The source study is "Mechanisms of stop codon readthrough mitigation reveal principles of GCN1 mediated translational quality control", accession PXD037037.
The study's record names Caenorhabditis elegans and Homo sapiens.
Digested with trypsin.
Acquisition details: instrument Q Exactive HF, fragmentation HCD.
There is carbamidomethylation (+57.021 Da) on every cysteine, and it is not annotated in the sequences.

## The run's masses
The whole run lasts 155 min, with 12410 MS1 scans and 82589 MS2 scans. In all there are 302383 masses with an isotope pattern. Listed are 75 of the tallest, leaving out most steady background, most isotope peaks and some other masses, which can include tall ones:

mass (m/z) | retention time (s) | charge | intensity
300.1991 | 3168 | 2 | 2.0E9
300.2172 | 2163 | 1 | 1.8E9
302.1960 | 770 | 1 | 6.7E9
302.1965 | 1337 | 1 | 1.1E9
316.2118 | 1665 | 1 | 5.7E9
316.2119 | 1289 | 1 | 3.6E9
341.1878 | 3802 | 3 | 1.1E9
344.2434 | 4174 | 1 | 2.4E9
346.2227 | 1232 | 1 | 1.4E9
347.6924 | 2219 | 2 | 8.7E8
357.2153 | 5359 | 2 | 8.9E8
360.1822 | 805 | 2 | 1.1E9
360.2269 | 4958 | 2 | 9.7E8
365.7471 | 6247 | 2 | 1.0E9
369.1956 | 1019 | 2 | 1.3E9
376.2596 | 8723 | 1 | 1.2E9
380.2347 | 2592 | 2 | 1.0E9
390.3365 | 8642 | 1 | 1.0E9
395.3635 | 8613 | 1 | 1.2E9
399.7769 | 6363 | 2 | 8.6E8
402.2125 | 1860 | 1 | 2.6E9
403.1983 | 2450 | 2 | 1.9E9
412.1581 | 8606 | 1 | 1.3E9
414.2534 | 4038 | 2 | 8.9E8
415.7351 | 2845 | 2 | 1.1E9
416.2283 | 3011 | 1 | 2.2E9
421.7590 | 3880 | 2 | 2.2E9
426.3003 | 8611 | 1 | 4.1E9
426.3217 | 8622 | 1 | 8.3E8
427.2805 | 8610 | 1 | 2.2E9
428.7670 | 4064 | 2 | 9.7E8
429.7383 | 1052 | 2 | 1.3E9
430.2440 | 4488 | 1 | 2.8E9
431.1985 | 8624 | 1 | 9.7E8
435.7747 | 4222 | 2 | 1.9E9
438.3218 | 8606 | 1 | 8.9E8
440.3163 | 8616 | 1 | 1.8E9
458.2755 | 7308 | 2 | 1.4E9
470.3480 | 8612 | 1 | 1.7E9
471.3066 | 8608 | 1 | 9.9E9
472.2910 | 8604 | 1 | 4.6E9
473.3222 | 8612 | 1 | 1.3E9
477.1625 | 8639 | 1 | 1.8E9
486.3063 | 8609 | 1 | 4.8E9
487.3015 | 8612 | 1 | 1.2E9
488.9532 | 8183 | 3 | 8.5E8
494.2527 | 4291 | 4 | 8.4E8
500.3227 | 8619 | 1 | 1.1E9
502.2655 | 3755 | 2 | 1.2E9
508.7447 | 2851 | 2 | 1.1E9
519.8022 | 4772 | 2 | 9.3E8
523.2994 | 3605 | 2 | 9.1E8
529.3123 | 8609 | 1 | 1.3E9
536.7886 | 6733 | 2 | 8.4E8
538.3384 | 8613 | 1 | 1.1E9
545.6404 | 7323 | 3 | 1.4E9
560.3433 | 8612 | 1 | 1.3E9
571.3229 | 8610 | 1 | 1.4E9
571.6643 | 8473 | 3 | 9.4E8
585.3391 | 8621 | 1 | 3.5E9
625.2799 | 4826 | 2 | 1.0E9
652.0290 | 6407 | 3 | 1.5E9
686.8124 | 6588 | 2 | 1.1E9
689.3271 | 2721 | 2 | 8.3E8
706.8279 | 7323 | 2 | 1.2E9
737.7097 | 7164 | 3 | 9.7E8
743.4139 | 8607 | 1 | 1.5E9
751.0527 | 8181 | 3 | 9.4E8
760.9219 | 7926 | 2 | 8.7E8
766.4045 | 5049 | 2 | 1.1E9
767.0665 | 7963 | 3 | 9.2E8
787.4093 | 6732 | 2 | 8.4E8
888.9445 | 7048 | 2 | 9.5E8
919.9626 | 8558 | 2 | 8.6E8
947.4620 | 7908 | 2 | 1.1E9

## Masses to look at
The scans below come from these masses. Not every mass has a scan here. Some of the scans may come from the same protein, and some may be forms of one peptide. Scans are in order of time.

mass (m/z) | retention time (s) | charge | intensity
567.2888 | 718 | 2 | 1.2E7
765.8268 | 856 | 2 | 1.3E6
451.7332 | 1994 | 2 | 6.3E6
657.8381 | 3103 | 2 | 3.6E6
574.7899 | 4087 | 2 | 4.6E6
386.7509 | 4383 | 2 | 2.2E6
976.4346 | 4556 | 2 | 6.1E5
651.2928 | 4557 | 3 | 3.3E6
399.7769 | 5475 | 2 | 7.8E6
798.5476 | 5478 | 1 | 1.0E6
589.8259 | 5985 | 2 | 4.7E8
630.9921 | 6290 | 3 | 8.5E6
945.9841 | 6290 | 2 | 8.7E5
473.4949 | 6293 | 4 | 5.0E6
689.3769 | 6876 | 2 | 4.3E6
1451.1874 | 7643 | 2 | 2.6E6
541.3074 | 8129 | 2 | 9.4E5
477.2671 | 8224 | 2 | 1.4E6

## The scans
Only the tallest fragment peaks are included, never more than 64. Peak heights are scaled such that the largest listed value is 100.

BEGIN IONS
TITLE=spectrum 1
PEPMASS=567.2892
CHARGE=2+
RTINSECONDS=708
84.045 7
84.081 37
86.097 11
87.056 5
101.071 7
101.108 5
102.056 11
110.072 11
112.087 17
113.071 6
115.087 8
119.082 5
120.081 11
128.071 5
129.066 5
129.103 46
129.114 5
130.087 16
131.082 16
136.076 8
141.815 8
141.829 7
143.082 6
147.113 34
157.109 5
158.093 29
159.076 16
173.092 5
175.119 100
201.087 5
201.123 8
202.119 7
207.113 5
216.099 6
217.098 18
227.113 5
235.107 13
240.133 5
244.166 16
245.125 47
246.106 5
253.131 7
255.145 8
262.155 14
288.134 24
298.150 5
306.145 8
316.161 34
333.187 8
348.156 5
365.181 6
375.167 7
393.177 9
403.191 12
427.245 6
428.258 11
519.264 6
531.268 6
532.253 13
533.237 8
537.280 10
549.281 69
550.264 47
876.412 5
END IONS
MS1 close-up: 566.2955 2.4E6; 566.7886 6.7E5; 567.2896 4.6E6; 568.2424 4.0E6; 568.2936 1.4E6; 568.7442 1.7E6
Best candidate: no reliable match

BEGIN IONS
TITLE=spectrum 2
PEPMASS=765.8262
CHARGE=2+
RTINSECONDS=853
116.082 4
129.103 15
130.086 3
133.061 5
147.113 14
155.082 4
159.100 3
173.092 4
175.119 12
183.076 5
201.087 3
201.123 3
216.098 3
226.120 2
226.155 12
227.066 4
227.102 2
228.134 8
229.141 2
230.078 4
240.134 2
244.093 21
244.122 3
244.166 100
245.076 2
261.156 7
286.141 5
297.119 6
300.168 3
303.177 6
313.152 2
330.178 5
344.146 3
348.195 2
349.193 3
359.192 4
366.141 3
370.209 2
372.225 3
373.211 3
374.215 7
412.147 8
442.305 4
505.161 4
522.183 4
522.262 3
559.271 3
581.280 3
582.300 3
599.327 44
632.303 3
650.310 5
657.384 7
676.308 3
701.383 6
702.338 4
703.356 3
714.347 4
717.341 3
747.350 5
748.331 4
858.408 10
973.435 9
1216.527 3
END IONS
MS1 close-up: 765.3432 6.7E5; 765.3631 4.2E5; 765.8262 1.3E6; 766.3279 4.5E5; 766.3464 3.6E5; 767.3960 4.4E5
Best candidate: EANDQDGSDPQAQR - firm, 99%
From: HEAT repeat-containing protein 1 homolog (toe-1, Q23495)
Assignments:
- 173.092: a2+
- 175.119: y1+
- 183.076: b2-H2O+
- 201.087: b2+
- 297.119: b3-H2O+
- 303.177: y2+
- 374.215: y3+
- 412.147: b4-H2O+
- 582.300: y5-NH3+
- 599.327: y5+
- 714.347: y6+
- 858.408: y8+
- 973.435: y9+
- 1216.527: y11+

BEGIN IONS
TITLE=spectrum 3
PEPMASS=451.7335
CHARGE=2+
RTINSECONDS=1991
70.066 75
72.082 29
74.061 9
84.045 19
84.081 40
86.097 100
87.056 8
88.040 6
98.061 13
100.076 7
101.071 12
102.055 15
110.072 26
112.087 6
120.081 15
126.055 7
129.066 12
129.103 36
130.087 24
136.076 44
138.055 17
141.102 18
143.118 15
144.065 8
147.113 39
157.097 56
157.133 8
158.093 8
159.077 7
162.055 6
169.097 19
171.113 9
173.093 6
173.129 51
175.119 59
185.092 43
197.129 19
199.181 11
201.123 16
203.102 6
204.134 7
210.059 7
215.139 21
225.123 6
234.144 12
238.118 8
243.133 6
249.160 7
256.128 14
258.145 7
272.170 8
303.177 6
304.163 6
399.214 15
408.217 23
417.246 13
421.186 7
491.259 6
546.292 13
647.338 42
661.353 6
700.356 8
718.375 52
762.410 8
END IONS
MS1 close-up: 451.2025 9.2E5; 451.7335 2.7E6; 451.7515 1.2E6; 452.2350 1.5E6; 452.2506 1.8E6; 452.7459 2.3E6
Best candidate: SPATELER - firm, 99%
From: Endoplasmic reticulum junction formation protein lunapark-1 (lnp-1, Q17667)
Assignments:
- 70.066: imm P
- 74.061: imm T
- 84.045: imm E-H2O
- 86.097: imm L/I
- 102.055: imm E
- 112.087: imm R-NH3
- 141.102: int. PA-CO
- 157.097: a2+
- 158.093: y1-NH3+
- 169.097: int. PA
- 173.093: int. AT
- 175.119: y1+
- 185.092: b2+
- 215.139: int. EL-CO
- 225.123: int. EL-H2O
- 238.118: b3-H2O+
- 243.133: int. EL
- 256.128: b3+
- 304.163: y2+
- 399.214: y7-H2O++
- 408.217: y7++
- 417.246: y3+
- 546.292: y4+
- 647.338: y5+
- 700.356: y6-H2O+
- 718.375: y6+

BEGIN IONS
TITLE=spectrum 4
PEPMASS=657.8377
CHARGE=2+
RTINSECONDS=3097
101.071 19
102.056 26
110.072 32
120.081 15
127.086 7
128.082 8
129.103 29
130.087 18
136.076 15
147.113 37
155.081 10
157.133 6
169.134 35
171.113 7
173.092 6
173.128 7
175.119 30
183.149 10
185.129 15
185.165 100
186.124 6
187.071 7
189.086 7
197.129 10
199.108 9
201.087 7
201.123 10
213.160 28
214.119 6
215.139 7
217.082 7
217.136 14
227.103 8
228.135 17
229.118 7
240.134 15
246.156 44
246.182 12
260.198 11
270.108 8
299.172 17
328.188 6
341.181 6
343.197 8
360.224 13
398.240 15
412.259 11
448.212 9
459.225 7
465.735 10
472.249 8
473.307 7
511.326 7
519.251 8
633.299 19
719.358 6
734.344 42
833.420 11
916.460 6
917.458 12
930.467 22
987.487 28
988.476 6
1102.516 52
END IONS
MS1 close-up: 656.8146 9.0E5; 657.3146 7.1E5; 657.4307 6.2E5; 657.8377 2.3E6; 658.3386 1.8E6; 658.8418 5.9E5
Best candidate: LVDGPVTNASDAR - firm, 99%
From: Non-centrosomal microtubule array protein 1 (noca-1, G5EEK3)
Assignments:
- 127.086: int. GP-CO
- 155.081: int. GP
- 169.134: int. PV-CO
- 173.128: int. VT-CO
- 175.119: y1+
- 185.165: a2+
- 187.071: int. DA
- 197.129: int. PV
- 201.123: int. VT
- 213.160: b2+
- 246.156: y2+
- 270.108: int. DGP
- 328.188: b3+
- 448.212: y4+
- 465.735: y9++
- 519.251: y5+
- 633.299: y6+
- 734.344: y7+
- 833.420: y8+
- 930.467: y9+
- 987.487: y10+
- 1102.516: y11+

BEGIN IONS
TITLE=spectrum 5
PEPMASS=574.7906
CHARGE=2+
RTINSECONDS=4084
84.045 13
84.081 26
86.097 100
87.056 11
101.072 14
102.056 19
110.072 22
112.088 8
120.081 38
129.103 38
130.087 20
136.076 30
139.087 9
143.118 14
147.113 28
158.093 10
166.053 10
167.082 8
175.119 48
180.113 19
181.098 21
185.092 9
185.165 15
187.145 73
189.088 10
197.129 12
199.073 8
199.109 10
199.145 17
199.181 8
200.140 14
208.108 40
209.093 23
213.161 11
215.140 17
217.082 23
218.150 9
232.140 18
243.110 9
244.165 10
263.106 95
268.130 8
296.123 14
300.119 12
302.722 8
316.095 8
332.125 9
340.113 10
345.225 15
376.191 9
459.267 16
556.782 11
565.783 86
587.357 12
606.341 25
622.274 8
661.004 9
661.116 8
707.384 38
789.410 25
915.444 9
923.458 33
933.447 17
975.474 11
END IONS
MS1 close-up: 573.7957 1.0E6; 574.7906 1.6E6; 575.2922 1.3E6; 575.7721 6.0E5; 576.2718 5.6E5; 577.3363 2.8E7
Best candidate: QPSETFNLGR - firm, 99%
From: Transthyretin-like family protein (ttr-7, Q7YZH4)
Assignments:
- 84.045: imm E-H2O
- 86.097: imm L/I
- 87.056: imm N
- 101.072: a1+
- 102.056: imm E
- 112.088: imm R-NH3
- 120.081: imm F
- 158.093: y1-NH3+
- 175.119: y1+
- 208.108: b2-H2O+
- 209.093: b2-NH3+
- 232.140: y2+
- 296.123: b3-NH3+
- 345.225: y3+
- 459.267: y4+
- 565.783: p-H2O++
- 606.341: y5+
- 707.384: y6+
- 923.458: y8+

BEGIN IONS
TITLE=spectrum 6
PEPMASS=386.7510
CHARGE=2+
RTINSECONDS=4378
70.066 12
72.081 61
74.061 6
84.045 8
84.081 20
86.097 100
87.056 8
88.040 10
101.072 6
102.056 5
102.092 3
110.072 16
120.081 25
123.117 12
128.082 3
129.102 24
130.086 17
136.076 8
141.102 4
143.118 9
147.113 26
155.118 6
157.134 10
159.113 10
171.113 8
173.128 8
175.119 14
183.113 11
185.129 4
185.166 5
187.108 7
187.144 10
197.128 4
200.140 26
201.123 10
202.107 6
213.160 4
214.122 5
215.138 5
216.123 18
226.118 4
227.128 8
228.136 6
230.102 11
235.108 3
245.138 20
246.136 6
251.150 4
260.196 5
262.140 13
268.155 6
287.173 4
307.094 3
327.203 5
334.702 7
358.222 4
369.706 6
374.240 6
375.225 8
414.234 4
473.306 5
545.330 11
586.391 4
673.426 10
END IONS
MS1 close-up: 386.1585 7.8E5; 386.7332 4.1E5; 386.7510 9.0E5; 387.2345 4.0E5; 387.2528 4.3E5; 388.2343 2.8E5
Best candidate: VSLVNIK - good, 90%
Assignments:
- 72.081: imm V
- 84.081: imm K-NH3
- 86.097: imm L/I
- 87.056: imm N
- 129.102: y1-H2O+
- 130.086: y1-NH3+
- 147.113: y1+
- 159.113: a2+
- 187.108: b2+
- 260.196: y2+
- 327.203: int. LVN
- 374.240: y3+
- 414.234: int. SLVN
- 473.306: y4+
- 586.391: y5+
- 673.426: y6+

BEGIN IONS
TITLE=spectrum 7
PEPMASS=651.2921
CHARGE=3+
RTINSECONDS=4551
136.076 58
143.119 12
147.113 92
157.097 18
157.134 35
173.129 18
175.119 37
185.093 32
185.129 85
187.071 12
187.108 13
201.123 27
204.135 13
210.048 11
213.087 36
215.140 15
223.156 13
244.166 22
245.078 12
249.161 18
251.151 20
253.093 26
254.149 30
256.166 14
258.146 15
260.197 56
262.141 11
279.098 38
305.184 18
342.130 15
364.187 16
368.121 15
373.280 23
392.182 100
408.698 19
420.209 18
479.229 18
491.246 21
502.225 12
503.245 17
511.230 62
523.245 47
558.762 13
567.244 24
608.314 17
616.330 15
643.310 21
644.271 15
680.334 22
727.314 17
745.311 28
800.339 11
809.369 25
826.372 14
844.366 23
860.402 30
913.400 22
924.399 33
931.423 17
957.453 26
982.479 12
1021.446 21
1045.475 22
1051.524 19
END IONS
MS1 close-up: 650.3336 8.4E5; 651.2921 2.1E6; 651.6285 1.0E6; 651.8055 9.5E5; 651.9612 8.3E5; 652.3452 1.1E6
Best candidate: LYDHDTVSPDELM(ox)DSAK - firm, 99%
From: Transthyretin-like family protein (ttr-7, Q7YZH4)
Assignments:
- 136.076: imm Y
- 147.113: y1+
- 157.097: int. SP-CO
- 185.093: int. SP
- 187.108: int. VS
- 201.123: y2-NH3+
- 213.087: int. PD
- 245.078: int. DE
- 249.161: a2+
- 253.093: int. DH
- 279.098: int. YD
- 305.184: y3+
- 342.130: int. PDE
- 364.187: a3+
- 368.121: int. DHD
- 392.182: b3+
- 420.209: y4+
- 479.229: y9-CH4SO++
- 502.225: y9-H2O++
- 503.245: y5-CH4SO+
- 511.230: y9++
- 567.244: y5+
- 616.330: y6-CH4SO+
- 644.271: b5+
- 680.334: y6+
- 727.314: b6-H2O+
- 745.311: b6+
- 809.369: y7+
- 826.372: b7-H2O+
- 860.402: y8-CH4SO+
- 913.400: b8-H2O+
- 924.399: y8+
- 931.423: b8+
- 957.453: y9-CH4SO+
- 1021.446: y9+

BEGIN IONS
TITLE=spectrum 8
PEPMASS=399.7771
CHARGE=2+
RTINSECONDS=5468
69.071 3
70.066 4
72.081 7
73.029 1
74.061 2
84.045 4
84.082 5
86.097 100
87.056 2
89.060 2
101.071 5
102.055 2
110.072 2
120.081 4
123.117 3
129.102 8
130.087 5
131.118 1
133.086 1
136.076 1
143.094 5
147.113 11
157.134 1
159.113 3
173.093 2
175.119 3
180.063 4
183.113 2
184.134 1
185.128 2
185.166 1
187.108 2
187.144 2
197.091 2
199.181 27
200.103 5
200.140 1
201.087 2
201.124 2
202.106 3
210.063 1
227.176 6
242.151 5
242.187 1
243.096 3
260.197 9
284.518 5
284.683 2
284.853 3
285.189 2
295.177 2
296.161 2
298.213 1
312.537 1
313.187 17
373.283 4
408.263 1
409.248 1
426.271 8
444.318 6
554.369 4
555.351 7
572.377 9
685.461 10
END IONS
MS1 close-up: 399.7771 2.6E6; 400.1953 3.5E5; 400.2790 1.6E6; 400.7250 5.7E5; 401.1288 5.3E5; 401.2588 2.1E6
Best candidate: ILQALLK - good, 95%
From: Guanyl-specific ribonuclease pgl-1 (pgl-1, Q9TZQ3) (or a close relative)
Assignments:
- 84.045: imm Q-NH3
- 84.082: imm K-NH3
- 86.097: imm L/I
- 101.071: imm Q
- 129.102: y1-H2O+
- 130.087: y1-NH3+
- 147.113: y1+
- 157.134: int. AL-CO
- 185.128: int. AL
- 199.181: a2+
- 200.103: int. QA
- 227.176: b2+
- 242.151: int. LQ
- 242.187: y2-H2O+
- 260.197: y2+
- 298.213: int. ALL
- 313.187: int. LQA
- 373.283: y3+
- 408.263: b4-H2O+
- 409.248: b4-NH3+
- 426.271: b4+
- 444.318: y4+
- 555.351: y5-NH3+
- 572.377: y5+
- 685.461: y6+

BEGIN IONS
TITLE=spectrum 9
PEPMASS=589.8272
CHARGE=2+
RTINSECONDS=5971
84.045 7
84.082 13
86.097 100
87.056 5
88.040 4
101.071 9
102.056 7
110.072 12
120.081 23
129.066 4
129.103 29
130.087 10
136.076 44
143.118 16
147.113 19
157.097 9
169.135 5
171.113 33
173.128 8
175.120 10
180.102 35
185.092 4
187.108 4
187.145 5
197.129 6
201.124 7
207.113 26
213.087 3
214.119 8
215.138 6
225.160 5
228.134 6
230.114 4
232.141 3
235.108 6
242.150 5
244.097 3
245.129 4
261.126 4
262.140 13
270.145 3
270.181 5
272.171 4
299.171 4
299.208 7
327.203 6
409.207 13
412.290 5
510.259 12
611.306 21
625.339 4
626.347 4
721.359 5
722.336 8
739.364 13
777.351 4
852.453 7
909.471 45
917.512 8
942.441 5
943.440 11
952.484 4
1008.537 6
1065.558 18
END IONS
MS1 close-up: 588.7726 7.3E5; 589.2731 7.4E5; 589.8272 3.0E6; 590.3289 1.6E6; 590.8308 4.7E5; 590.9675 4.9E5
Best candidate: no confident match

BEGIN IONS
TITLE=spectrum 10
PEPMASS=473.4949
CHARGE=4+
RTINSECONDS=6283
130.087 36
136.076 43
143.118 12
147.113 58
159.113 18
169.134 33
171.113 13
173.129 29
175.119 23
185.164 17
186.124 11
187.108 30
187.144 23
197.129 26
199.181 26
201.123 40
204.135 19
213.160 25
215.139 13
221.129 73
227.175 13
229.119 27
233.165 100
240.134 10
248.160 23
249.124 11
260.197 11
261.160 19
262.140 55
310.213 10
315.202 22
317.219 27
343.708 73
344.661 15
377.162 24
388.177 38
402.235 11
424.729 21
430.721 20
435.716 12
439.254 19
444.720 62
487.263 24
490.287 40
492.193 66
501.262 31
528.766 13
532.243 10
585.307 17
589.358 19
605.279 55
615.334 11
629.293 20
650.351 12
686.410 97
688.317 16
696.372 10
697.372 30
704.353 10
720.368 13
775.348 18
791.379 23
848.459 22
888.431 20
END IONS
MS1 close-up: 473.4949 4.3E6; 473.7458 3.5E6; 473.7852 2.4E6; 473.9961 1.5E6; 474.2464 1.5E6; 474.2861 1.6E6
Best candidate: LSGLGHAHDLVSVIDDDK - firm, 99%
From: Guanyl-specific ribonuclease pgl-1 (pgl-1, Q9TZQ3)
Assignments:
- 130.087: y1-NH3+
- 147.113: y1+
- 173.129: a2+
- 201.123: b2+
- 240.134: b3-H2O+
- 262.140: y2+
- 435.716: b9-H2O++
- 444.720: b9++
- 492.193: y4+
- 501.262: b10++
- 585.307: b12-H2O++
- 605.279: y5+
- 704.353: y6+
- 791.379: y7+
- 888.431: b9+

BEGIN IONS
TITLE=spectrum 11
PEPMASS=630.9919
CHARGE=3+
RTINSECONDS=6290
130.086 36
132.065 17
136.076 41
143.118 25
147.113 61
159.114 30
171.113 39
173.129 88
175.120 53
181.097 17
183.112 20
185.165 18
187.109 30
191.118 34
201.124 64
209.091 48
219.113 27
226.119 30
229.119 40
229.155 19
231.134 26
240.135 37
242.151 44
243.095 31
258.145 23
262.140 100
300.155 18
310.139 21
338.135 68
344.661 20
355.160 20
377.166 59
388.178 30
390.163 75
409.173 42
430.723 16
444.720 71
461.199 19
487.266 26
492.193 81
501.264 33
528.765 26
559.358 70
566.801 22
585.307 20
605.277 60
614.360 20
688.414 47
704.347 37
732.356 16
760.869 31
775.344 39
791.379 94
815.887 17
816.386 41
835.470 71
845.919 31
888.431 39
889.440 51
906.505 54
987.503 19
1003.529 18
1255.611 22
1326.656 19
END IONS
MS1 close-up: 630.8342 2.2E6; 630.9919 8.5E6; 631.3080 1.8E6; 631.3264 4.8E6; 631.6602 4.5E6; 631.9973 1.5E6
Same neutral mass as scan 10, in a different charge state and at about the same time. Recurring here: that scan's b9++, b10++, y1+, y2+, y4+, y5+, y6+ and y7+.
Best candidate: LSGLGHAHDLVSVIDDDK - firm, 99%
From: Guanyl-specific ribonuclease pgl-1 (pgl-1, Q9TZQ3)
Assignments:
- 130.086: y1-NH3+
- 143.118: int. GL-CO
- 147.113: y1+
- 159.114: int. VS-CO
- 171.113: int. GL
- 173.129: a2+
- 183.112: b2-H2O+
- 187.109: int. VS
- 201.124: b2+
- 229.119: int. DL
- 240.135: b3-H2O+
- 258.145: b3+
- 262.140: y2+
- 377.166: y3+
- 444.720: b9++
- 492.193: y4+
- 501.264: b10++
- 585.307: b12-H2O++
- 605.277: y5+
- 704.347: y6+
- 732.356: y13++
- 760.869: y14++
- 791.379: y7+
- 845.919: y16++
- 888.431: b9+
- 889.440: y17++
- 1003.529: y9+
- 1255.611: y11+
- 1326.656: y12+

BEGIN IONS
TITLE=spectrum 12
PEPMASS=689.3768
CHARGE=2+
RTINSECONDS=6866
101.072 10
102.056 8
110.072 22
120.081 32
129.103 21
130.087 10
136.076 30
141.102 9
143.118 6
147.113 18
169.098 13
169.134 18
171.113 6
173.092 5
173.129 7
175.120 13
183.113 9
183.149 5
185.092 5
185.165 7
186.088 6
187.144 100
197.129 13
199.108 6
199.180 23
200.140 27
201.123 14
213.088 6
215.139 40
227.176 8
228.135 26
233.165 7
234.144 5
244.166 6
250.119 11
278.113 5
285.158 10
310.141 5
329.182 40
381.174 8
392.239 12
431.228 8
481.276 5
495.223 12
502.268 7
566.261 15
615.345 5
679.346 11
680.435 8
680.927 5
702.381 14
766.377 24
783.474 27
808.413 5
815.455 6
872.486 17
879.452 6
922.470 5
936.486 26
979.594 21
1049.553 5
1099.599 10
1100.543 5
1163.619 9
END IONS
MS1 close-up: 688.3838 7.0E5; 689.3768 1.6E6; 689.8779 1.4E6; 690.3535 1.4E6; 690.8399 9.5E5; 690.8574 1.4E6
Best candidate: TINLGLSLANM(ox)SK - firm, 99%
From: Proliferating cell nuclear antigen (pcn-1, O02115)
Assignments:
- 129.103: y1-H2O+
- 130.087: y1-NH3+
- 143.118: int. LG-CO
- 147.113: y1+
- 171.113: int. LG
- 173.129: int. LS-CO
- 183.113: int. LS-H2O
- 186.088: int. AN
- 187.144: a2+
- 197.129: b2-H2O+
- 200.140: int. IN-CO
- 201.123: int. LS
- 215.139: b2+
- 228.135: int. IN
- 234.144: y2+
- 285.158: int. NLG
- 329.182: b3+
- 431.228: y8-H2O++
- 481.276: b5-H2O+
- 495.223: y4+
- 566.261: y5+
- 615.345: y6-CH4SO+
- 679.346: y6+
- 702.381: y7-CH4SO+
- 766.377: y7+
- 872.486: y9-CH4SO+
- 879.452: y8+
- 936.486: y9+
- 1163.619: y11+

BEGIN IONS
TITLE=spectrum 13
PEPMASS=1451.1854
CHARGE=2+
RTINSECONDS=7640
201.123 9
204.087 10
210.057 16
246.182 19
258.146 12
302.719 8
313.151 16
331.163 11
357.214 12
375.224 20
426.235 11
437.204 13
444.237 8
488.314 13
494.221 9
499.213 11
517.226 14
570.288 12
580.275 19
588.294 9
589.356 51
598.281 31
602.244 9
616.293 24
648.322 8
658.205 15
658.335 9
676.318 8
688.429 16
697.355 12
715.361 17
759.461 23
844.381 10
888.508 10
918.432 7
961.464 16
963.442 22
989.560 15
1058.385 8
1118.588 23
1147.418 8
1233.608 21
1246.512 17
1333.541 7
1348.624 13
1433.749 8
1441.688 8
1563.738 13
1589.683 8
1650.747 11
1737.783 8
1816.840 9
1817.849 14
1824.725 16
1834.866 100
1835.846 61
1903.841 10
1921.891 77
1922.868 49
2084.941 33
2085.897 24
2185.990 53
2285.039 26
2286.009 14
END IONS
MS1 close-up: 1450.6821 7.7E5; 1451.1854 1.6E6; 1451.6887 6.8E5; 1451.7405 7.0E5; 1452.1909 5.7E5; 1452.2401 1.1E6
Best candidate: GDIGSSVVTYSPSSNTDDETEAVTLEVK via the M+1 peak - firm, 99%
From: Proliferating cell nuclear antigen (pcn-1, O02115)
Assignments:
- 201.123: int. VT
- 246.182: y2+
- 258.146: a3+
- 331.163: int. GSSV
- 357.214: y3-H2O+
- 375.224: y3+
- 488.314: y4+
- 499.213: b6-H2O+
- 517.226: b6+
- 588.294: a7+
- 589.356: y5+
- 598.281: b7-H2O+
- 602.244: int. PSSNTD
- 616.293: b7+
- 688.429: y6+
- 697.355: b8-H2O+
- 715.361: b8+
- 759.461: y7+
- 888.508: y8+
- 961.464: y18++
- 989.560: y9+
- 1118.588: y10+
- 1233.608: y11+
- 1348.624: y12+
- 1441.688: p-H2O++
- 1563.738: y14+
- 1650.747: y15+
- 1737.783: y16+
- 1816.840: y17-H2O+
- 1817.849: y17-NH3+
- 1834.866: y17+
- 1903.841: y18-H2O+
- 1921.891: y18+
- 2084.941: y19+
- 2185.990: y20+
- 2285.039: y21+

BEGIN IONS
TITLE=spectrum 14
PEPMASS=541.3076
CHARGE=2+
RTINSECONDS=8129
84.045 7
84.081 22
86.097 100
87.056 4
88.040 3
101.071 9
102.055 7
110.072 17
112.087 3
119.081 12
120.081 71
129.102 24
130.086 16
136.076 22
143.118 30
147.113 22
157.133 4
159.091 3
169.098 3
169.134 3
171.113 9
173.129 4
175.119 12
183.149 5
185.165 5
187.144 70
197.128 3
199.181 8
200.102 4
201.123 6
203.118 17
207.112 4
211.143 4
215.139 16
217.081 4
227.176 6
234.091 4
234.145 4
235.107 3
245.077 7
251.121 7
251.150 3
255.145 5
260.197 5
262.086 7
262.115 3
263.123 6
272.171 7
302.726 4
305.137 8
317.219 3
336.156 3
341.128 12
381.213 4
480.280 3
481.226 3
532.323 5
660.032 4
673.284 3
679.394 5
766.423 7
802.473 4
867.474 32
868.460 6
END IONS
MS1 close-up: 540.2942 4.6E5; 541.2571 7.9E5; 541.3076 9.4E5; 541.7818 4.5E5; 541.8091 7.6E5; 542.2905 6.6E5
Best candidate: TITSFFLPR - firm, 99%
From: Ras association domain-containing protein 1 homolog (rsf-1, Q22744)
Assignments:
- 86.097: imm L/I
- 112.087: imm R-NH3
- 120.081: imm F
- 175.119: y1+
- 183.149: int. LP-CO
- 187.144: a2+
- 197.128: b2-H2O+
- 207.112: int. SF-CO
- 211.143: int. LP
- 215.139: b2+
- 235.107: int. SF
- 255.145: y2-NH3+
- 272.171: y2+
- 336.156: int. TSF
- 532.323: y4+
- 679.394: y5+
- 766.423: y6+
- 867.474: y7+

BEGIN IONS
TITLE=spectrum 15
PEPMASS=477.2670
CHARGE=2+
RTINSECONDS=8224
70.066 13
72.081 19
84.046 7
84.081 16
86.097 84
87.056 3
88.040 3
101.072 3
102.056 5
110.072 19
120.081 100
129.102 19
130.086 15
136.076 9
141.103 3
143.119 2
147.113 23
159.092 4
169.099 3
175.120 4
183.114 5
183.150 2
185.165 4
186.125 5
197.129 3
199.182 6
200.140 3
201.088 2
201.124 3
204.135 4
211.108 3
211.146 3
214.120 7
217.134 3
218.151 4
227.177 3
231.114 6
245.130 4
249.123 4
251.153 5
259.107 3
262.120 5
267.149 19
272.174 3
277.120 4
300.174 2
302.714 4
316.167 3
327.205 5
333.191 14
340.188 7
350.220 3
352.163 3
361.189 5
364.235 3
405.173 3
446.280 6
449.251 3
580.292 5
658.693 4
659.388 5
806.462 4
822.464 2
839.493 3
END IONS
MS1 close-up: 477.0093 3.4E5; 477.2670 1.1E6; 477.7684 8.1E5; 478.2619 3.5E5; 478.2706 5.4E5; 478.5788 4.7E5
Best candidate: FFNVLWK - firm, 98%
From: HEAT repeat-containing protein 1 homolog (toe-1, Q23495)
Assignments:
- 72.081: imm V
- 84.081: imm K-NH3
- 86.097: imm L/I
- 87.056: imm N
- 120.081: imm F
- 129.102: y1-H2O+
- 130.086: y1-NH3+
- 147.113: y1+
- 159.092: imm W
- 186.125: int. NV-CO
- 214.120: int. NV
- 262.120: int. FN
- 267.149: a2+
- 316.167: y2-NH3+
- 327.205: int. NVL
- 333.191: y2+
- 361.189: int. FNV
- 446.280: y3+
- 659.388: y5+
- 806.462: y6+

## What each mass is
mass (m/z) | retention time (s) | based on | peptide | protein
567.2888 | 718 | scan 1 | unlabelled | -
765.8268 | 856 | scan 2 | EANDQDGSDPQAQR | toe-1
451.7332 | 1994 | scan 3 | SPATELER | lnp-1
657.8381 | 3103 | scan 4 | LVDGPVTNASDAR | noca-1
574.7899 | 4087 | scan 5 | QPSETFNLGR | ttr-7
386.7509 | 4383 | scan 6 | VSLVNIK | -
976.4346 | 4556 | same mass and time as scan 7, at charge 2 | LYDHDTVSPDELM(ox)DSAK | ttr-7
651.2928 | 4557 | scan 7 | LYDHDTVSPDELM(ox)DSAK | ttr-7
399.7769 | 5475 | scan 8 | ILQALLK | pgl-1 (or a close relative)
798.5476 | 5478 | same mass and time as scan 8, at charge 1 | ILQALLK | pgl-1 (or a close relative)
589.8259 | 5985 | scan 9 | unlabelled | -
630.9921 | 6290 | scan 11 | LSGLGHAHDLVSVIDDDK | pgl-1
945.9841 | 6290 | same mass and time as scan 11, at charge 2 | LSGLGHAHDLVSVIDDDK | pgl-1
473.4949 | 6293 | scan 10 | LSGLGHAHDLVSVIDDDK | pgl-1
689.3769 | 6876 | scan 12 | TINLGLSLANM(ox)SK | pcn-1
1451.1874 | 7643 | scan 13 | GDIGSSVVTYSPSSNTDDETEAVTLEVK via the M+1 peak | pcn-1
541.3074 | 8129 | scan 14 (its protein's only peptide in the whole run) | TITSFFLPR | rsf-1 (rests on one peptide)
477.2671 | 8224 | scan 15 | FFNVLWK | toe-1

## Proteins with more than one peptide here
- Scans 2 and 15: 2 peptides of HEAT repeat-containing protein 1 homolog (toe-1, Q23495). These scans cover residues 349-355 and 981-994 of its 1650 residues.
- Scans 5 and 7: 2 peptides of Transthyretin-like family protein (ttr-7, Q7YZH4). These scans cover residues 47-63 and 117-126 of its 142 residues.
- Scans 8, 10 and 11: 2 peptides of Guanyl-specific ribonuclease pgl-1 (pgl-1, Q9TZQ3). These scans cover residues 99-116 and 135-141 of its 730 residues. 1 of the peptides could also come from a close relative.
- Scans 12 and 13: 2 peptides of Proliferating cell nuclear antigen (pcn-1, O02115). These scans cover residues 65-77 and 174-201 of its 263 residues.